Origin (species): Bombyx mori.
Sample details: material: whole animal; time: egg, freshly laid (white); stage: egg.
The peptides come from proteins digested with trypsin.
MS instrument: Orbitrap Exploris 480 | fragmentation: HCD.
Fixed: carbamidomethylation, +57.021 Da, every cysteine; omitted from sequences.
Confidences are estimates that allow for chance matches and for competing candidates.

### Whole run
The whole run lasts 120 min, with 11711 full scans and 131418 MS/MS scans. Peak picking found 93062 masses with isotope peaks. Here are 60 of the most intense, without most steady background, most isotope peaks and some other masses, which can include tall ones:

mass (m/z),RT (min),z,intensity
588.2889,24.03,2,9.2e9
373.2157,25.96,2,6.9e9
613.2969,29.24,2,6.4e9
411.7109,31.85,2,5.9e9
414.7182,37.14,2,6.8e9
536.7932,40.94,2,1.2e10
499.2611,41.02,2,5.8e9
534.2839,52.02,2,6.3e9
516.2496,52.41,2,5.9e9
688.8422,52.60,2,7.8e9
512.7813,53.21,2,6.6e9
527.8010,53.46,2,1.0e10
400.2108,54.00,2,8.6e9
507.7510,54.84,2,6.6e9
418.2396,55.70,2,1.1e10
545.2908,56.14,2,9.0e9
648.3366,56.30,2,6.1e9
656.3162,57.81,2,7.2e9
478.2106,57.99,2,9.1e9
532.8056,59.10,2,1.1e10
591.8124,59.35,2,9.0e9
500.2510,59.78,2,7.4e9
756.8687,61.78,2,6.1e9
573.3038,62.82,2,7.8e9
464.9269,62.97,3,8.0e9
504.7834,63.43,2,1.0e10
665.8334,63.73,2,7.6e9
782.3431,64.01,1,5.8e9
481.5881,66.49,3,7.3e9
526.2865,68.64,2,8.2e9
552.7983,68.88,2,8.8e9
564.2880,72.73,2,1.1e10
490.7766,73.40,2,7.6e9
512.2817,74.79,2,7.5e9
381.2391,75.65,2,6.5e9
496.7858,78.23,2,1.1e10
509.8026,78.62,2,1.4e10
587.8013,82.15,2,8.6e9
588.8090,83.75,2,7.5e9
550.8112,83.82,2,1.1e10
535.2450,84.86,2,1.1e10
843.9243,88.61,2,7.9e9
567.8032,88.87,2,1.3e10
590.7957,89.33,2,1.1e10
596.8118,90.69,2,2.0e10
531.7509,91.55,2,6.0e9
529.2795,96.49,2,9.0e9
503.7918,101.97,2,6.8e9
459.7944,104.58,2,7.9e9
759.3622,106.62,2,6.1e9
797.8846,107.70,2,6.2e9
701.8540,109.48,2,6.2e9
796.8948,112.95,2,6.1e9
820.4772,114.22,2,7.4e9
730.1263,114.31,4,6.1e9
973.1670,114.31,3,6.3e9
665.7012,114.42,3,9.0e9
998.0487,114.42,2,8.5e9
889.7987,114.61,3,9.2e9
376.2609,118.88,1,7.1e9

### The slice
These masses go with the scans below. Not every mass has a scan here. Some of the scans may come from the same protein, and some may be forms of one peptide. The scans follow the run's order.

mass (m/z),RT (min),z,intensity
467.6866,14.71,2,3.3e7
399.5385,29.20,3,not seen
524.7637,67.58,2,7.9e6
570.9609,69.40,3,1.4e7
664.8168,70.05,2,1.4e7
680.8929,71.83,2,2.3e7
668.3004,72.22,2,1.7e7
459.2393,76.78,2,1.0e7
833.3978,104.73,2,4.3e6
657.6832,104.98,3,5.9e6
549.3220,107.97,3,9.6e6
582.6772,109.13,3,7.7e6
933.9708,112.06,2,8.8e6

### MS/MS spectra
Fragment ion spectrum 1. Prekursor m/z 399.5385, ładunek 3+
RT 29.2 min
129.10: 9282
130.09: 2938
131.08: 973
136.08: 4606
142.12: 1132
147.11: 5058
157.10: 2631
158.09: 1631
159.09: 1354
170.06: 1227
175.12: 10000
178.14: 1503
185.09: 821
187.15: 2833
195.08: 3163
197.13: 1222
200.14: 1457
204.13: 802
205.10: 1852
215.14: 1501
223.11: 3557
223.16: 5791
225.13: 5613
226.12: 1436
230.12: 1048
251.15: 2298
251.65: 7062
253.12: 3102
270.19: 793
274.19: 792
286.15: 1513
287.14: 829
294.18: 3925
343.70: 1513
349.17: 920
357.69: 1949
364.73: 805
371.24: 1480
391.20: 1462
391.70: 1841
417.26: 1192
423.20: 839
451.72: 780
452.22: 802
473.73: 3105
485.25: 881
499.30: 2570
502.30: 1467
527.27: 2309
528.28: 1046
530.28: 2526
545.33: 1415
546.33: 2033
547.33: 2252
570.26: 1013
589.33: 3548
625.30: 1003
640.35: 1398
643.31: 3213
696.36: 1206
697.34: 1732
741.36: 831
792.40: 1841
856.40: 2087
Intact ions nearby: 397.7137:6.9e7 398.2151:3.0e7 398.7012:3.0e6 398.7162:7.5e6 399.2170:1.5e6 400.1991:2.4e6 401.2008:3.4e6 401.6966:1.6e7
Match: HITMPDGNRR, firm
Identified fragments: 175.12: y1 | 251.65: y4(2+) | 357.69: y6(2+) | 423.20: y7(2+) | 473.73: y8(2+) | 530.28: y9(2+) | 251.15: b2 | 158.09: y1-NH3 | 696.36: y6-H2O | 697.34: y6-NH3 | 349.17: y6-NH3(2+) | 223.16: a2

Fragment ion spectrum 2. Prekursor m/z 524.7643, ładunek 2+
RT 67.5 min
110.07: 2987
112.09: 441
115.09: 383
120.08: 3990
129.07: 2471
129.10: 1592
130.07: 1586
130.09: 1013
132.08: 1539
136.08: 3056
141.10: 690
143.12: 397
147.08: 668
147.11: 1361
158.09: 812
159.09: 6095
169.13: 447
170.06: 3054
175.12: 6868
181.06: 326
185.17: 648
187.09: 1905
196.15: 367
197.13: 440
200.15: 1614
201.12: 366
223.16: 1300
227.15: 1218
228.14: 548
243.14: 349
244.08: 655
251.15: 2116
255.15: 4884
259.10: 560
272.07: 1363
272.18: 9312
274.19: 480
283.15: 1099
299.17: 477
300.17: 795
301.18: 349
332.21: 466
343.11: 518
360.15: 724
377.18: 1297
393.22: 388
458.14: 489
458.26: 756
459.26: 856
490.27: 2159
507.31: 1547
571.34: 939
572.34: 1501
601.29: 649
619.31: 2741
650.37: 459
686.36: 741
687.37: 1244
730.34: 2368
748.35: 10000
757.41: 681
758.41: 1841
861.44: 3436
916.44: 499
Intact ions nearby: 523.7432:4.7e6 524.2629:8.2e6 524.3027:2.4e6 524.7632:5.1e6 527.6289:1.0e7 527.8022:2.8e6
Match: WIEELSDR with an M+1 precursor, firm
Identified fragments: 175.12: y1 | 377.18: y3 | 490.27: y4 | 619.31: y5 | 748.35: y6 | 861.44: y7 | 300.17: b2 | 158.09: y1-NH3 | 360.15: y3-NH3 | 601.29: y5-H2O | 730.34: y6-H2O | 272.18: a2 | 201.12: int. LS | 243.14: int. IE | 259.10: int. EE | 112.09: imm R-NH3 | 159.09: imm W

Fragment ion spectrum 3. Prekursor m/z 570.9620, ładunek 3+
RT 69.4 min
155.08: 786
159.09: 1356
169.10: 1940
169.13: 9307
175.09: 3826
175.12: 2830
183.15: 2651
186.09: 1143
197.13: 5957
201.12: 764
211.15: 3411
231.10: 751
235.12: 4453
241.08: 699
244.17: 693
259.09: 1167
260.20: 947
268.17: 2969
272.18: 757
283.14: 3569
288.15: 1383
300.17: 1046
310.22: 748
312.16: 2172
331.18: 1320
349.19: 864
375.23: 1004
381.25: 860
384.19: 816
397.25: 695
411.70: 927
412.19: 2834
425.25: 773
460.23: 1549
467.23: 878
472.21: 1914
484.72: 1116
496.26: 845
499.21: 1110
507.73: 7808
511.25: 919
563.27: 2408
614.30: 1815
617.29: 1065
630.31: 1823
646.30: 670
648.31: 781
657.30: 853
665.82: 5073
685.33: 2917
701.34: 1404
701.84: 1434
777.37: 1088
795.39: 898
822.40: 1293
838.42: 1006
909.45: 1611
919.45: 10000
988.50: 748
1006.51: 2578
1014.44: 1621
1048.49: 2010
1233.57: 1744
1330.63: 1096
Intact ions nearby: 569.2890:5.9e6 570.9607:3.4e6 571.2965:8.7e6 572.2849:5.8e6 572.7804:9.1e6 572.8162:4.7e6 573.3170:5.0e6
Match: LPVAPGQEPHAFYER, firm
Identified fragments: 175.12: y1 | 467.23: y3 | 614.30: y4 | 685.33: y5 | 822.40: y6 | 411.70: y6(2+) | 919.45: y7 | 460.23: y7(2+) | 1048.49: y8 | 1233.57: y10 | 617.29: y10(2+) | 1330.63: y11 | 665.82: y11(2+) | 701.34: y12(2+) | 211.15: b2 | 310.22: b3 | 381.25: b4 | 657.30: y11-NH3(2+) | 183.15: a2 | 268.17: int. PVA | 283.14: int. PGQ | 412.19: int. PGQE | 646.30: int. PGQEPH | 701.84: y12(2+)+i

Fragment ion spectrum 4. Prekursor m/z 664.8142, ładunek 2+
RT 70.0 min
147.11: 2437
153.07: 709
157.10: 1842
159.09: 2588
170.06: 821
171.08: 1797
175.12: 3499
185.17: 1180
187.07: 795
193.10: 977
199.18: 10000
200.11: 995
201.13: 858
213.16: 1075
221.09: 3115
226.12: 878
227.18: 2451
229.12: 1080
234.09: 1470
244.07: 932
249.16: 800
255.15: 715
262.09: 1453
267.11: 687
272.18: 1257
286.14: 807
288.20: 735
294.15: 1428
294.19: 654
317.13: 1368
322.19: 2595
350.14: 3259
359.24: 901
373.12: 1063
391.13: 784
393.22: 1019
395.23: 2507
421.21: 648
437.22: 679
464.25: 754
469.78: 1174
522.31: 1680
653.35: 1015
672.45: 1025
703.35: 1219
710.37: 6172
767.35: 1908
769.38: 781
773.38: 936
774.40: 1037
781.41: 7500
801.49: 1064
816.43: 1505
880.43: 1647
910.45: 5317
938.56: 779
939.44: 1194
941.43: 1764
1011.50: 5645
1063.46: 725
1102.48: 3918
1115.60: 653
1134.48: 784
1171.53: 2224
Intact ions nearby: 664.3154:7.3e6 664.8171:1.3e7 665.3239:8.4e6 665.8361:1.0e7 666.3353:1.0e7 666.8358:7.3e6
Match: YGEVIDCVVM(ox)K, good
Identified fragments: 147.11: y1 | 294.15: y2 | 393.22: y3 | 767.35: y6 | 880.43: y7 | 221.09: b2 | 350.14: b3 | 703.35: y6-CH4SO | 816.43: y7-CH4SO | 193.10: a2

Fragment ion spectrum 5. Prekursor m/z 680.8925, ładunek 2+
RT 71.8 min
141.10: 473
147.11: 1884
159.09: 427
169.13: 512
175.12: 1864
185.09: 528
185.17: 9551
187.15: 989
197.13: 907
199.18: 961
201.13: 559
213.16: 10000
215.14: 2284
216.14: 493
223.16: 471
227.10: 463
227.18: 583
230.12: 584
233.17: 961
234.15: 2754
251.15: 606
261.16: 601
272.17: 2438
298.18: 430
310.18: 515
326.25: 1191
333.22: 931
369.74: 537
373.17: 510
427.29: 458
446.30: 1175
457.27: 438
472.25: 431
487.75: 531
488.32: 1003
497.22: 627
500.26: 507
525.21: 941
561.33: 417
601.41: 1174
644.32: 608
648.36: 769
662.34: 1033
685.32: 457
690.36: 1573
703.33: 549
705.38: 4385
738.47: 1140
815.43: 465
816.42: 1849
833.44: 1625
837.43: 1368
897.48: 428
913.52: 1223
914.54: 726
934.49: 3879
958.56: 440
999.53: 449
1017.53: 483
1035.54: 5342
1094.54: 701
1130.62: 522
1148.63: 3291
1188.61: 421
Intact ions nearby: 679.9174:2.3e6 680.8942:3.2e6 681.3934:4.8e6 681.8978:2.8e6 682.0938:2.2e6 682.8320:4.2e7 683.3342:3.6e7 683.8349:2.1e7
Match: VLLTTQGSDLVSK, firm
Identified fragments: 147.11: y1 | 234.15: y2 | 333.22: y3 | 446.30: y4 | 561.33: y5 | 648.36: y6 | 705.38: y7 | 833.44: y8 | 934.49: y9 | 1035.54: y10 | 1148.63: y11 | 213.16: b2 | 326.25: b3 | 427.29: b4 | 216.14: y2-H2O | 815.43: y8-H2O | 1017.53: y10-H2O | 1130.62: y11-H2O | 897.48: b9-H2O | 185.17: a2 | 187.15: int. LT-CO | 197.13: int. LT-H2O | 199.18: int. LL-CO | 215.14: int. LT | 227.18: int. LL | 230.12: int. TQ | 373.17: int. GSDL

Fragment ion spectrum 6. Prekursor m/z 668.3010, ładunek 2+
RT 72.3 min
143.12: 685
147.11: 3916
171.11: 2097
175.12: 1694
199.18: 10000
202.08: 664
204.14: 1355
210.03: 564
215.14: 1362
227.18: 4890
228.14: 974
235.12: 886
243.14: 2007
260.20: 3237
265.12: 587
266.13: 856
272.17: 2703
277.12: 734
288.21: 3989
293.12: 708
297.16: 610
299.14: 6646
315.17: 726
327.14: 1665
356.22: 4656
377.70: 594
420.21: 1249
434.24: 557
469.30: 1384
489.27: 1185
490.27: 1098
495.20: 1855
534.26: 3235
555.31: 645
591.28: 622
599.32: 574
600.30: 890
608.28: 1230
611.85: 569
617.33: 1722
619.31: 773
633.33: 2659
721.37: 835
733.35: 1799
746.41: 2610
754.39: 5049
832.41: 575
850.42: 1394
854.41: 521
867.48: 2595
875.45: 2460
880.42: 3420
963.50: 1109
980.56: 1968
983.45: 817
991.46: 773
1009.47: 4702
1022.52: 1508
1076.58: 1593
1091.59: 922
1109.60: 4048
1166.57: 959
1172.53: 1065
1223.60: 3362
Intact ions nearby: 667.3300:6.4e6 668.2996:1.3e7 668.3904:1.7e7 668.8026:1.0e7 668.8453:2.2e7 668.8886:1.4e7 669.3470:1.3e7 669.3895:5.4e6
Match: YYEFNESDLR, firm
Identified fragments: 175.12: y1 | 288.21: y2 | 490.27: y4 | 619.31: y5 | 733.35: y6 | 880.42: y7 | 1009.47: y8 | 1172.53: y9 | 327.14: b2 | 991.46: y8-H2O | 299.14: a2
Looks chimeric with: IGGSFELVNSEGK (2+, m/z 668.85): 147.11: y1 | 171.11: b2 | 204.14: y2 | 228.14: b3 | 315.17: b4 | 420.21: y4 | 534.26: y5 | 591.28: b6 | 633.33: y6 | 746.41: y7 | 875.45: y8 | 1022.52: y9 | 1166.57: y11 | 1223.60: y12

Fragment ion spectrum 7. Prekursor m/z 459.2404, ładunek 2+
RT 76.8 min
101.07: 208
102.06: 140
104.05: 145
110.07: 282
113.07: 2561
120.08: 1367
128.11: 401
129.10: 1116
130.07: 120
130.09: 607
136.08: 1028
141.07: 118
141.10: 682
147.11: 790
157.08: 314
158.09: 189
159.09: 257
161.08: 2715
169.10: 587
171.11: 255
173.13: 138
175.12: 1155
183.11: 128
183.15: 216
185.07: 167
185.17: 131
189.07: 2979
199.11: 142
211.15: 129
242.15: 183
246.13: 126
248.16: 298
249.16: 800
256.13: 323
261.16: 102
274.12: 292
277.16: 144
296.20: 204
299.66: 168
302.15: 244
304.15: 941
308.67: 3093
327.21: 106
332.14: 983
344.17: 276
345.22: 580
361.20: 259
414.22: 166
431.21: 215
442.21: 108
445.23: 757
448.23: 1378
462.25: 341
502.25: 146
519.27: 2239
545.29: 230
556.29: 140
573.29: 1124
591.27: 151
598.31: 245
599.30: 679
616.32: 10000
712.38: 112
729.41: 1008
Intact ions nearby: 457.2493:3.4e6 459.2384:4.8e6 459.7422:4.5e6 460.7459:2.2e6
Match: GMLPASWR, firm
Identified fragments: 175.12: y1 | 361.20: y2 | 448.23: y3 | 519.27: y4 | 616.32: y5 | 308.67: y5(2+) | 729.41: y6 | 189.07: b2 | 302.15: b3 | 158.09: y1-NH3 | 344.17: y2-NH3 | 431.21: y3-NH3 | 502.25: y4-NH3 | 598.31: y5-H2O | 599.30: y5-NH3 | 299.66: y5-H2O(2+) | 712.38: y6-NH3 | 161.08: a2 | 141.10: int. PA-CO | 169.10: int. PA | 183.15: int. LP-CO | 211.15: int. LP | 246.13: int. SW-CO | 256.13: int. PAS | 274.12: int. SW | 442.21: int. PASW | 104.05: imm M | 159.09: imm W

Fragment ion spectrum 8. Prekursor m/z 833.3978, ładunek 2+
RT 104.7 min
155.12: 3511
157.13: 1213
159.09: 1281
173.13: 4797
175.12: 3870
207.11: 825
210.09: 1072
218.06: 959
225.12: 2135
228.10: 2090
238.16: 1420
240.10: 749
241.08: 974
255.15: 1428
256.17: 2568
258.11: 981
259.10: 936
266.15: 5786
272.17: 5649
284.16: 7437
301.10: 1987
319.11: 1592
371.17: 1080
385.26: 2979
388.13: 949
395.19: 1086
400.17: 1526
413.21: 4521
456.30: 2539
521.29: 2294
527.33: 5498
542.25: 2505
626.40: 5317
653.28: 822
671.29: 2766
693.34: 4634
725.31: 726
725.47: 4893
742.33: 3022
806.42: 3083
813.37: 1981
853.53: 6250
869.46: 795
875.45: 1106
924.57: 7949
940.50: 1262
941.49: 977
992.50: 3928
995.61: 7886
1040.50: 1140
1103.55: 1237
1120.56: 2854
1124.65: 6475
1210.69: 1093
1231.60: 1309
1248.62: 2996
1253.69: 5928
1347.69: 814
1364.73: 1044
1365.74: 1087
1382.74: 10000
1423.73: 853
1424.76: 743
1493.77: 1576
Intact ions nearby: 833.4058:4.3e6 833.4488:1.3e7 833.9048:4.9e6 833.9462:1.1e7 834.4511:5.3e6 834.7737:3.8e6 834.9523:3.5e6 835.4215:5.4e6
Match: GCTVQQWIGDFAQR, firm
Identified fragments: 175.12: y1 | 521.29: y4 | 693.34: y6 | 806.42: y7 | 992.50: y8 | 1120.56: y9 | 1248.62: y10 | 1347.69: y11 | 218.06: b2 | 319.11: b3 | 1231.60: y10-NH3 | 301.10: b3-H2O | 400.17: b4-H2O | 159.09: imm W

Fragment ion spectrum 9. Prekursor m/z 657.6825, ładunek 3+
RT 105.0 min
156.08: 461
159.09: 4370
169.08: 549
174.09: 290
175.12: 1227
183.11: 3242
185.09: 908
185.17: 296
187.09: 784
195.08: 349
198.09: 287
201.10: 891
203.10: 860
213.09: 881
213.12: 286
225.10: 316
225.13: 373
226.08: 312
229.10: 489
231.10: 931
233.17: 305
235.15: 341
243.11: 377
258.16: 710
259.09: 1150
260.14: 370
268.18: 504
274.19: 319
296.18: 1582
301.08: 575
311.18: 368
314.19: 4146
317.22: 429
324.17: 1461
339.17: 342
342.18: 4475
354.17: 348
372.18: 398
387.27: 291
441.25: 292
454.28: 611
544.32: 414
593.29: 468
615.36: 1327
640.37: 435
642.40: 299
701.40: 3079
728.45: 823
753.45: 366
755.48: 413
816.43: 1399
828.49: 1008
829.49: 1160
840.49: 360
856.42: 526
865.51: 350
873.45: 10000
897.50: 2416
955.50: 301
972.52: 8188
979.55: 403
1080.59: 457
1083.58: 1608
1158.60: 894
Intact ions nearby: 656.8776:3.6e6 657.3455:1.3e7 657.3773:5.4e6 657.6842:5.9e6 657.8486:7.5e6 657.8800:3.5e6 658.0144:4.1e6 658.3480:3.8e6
Match: QNLFTTWTNHLAAANIR, good
Identified fragments: 175.12: y1 | 544.32: y5 | 615.36: y6 | 728.45: y7 | 865.51: y8 | 979.55: y9 | 1080.59: y10 | 243.11: b2 | 225.10: b2-H2O | 226.08: b2-NH3 | 339.17: b3-NH3 | 159.09: imm W

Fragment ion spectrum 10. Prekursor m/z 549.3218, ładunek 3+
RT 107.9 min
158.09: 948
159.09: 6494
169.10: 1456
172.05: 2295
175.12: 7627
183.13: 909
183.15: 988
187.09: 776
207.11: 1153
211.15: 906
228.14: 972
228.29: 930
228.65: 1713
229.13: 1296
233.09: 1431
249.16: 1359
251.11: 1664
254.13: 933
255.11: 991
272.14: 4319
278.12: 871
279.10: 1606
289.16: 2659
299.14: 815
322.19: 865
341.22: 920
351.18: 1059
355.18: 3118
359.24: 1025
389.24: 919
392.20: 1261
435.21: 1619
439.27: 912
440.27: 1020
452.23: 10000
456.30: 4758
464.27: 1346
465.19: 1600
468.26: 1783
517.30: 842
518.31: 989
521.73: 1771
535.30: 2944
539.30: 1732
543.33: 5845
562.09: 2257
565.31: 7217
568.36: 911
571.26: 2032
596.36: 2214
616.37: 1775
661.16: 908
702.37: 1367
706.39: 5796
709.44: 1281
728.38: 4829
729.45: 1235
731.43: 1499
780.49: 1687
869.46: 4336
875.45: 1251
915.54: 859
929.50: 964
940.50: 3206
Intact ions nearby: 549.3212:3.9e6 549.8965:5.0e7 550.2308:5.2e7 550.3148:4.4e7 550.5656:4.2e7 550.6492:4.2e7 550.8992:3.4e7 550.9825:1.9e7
Match: NVHLAPVWLVQLEK, good
Identified fragments: 389.24: y3 | 517.30: y4 | 616.37: y5 | 729.45: y6 | 915.54: y7 | 351.18: b3 | 464.27: b4 | 535.30: b5 | 731.43: b7 | 543.33: parent-H2O(3+) | 159.09: imm W

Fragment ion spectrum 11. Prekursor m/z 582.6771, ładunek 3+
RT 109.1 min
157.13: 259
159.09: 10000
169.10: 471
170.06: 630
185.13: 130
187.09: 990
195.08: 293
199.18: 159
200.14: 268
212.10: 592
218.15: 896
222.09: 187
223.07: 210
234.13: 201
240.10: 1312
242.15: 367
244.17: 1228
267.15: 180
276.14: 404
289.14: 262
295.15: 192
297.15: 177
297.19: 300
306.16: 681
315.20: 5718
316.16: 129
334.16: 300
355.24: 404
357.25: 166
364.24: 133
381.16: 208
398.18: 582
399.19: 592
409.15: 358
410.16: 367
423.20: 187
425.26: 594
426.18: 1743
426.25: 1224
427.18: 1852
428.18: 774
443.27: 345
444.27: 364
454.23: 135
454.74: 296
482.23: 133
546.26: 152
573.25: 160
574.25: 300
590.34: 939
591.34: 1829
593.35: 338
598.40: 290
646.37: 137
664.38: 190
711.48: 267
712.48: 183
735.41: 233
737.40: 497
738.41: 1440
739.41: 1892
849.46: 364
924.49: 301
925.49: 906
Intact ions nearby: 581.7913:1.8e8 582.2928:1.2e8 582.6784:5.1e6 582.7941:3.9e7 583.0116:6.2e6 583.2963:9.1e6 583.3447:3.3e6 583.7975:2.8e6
Match: ILHQTAANWLQLLPK, firm
Identified fragments: 244.17: y2 | 357.25: y3 | 598.40: y5 | 711.48: y6 | 364.24: b3 | 593.35: b5 | 664.38: b6 | 735.41: b7 | 849.46: b8 | 646.37: b6-H2O | 199.18: a2 | 355.24: int. LQL | 159.09: imm W

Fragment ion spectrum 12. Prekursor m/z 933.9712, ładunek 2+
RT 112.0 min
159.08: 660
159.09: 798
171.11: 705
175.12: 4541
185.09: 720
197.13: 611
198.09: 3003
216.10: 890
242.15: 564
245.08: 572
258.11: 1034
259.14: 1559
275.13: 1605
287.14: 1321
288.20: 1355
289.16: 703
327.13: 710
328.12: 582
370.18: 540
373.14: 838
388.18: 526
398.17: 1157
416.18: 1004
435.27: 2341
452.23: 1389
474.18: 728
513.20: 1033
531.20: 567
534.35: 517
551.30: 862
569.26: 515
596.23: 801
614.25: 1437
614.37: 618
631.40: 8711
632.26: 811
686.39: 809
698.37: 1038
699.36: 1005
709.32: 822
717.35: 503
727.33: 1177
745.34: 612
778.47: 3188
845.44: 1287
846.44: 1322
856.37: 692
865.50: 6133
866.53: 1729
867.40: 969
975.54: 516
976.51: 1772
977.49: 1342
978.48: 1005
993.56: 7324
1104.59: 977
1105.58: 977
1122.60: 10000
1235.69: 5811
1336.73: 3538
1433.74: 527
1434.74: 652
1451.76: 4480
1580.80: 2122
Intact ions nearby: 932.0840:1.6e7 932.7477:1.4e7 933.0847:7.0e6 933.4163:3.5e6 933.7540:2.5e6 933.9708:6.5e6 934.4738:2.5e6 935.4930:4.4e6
Match: GTGAEDTLEQSFPVFLR, firm
Identified fragments: 175.12: y1 | 288.20: y2 | 435.27: y3 | 534.35: y4 | 631.40: y5 | 778.47: y6 | 865.50: y7 | 993.56: y8 | 1122.60: y9 | 1235.69: y10 | 1336.73: y11 | 1451.76: y12 | 1580.80: y13 | 159.08: b2 | 216.10: b3 | 287.14: b4 | 416.18: b5 | 531.20: b6 | 632.26: b7 | 745.34: b8 | 614.37: y5-NH3 | 975.54: y8-H2O | 1104.59: y9-H2O | 1105.58: y9-NH3 | 1433.74: y12-H2O | 1434.74: y12-NH3 | 198.09: b3-H2O | 398.17: b5-H2O | 513.20: b6-H2O | 614.25: b7-H2O | 727.33: b8-H2O | 856.37: b9-H2O | 259.14: a4 | 388.18: a5 | 717.35: a8 | 197.13: int. PV | 245.08: int. ED | 373.14: int. GAED

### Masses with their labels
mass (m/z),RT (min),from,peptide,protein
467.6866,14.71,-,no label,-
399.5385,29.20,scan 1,HITMPDGNRR,"Dynein heavy chain, cytoplasmic (A0A8R2M4E9)"
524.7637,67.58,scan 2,WIEELSDR with an M+1 precursor,"Dynein heavy chain, cytoplasmic (A0A8R2M4E9)"
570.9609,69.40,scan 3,LPVAPGQEPHAFYER,"Dynein heavy chain, cytoplasmic (A0A8R2M4E9)"
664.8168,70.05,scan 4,YGEVIDCVVM(ox)K,RRM domain-containing protein (A0A8R2HPR6)
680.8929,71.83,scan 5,VLLTTQGSDLVSK,"Dynein heavy chain, cytoplasmic (A0A8R2M4E9)"
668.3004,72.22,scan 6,YYEFNESDLR,"Dynein heavy chain, cytoplasmic (A0A8R2M4E9)"
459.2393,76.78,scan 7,GMLPASWR,"Dynein heavy chain, cytoplasmic (A0A8R2M4E9)"
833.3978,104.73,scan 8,GCTVQQWIGDFAQR,"Dynein heavy chain, cytoplasmic (A0A8R2M4E9)"
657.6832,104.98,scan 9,QNLFTTWTNHLAAANIR,"Dynein heavy chain, cytoplasmic (A0A8R2M4E9)"
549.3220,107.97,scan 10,NVHLAPVWLVQLEK,"Dynein heavy chain, cytoplasmic (A0A8R2M4E9)"
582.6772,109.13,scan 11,ILHQTAANWLQLLPK,"Dynein heavy chain, cytoplasmic (A0A8R2M4E9)"
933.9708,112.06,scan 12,GTGAEDTLEQSFPVFLR,"Dynein heavy chain, cytoplasmic (A0A8R2M4E9)"

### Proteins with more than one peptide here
- Scans 1, 2, 3, 5, 6, 7, 8, 9, 10, 11 and 12: 11 peptides of Dynein heavy chain, cytoplasmic (A0A8R2M4E9). These scans cover residues 3544-3560, 3911-3927, 4116-4129, 4222-4231, 4315-4324, 4330-4337, 4352-4364, 4403-4417, 4482-4489, 4496-4509 and 4648-4662 of its 4673 residues.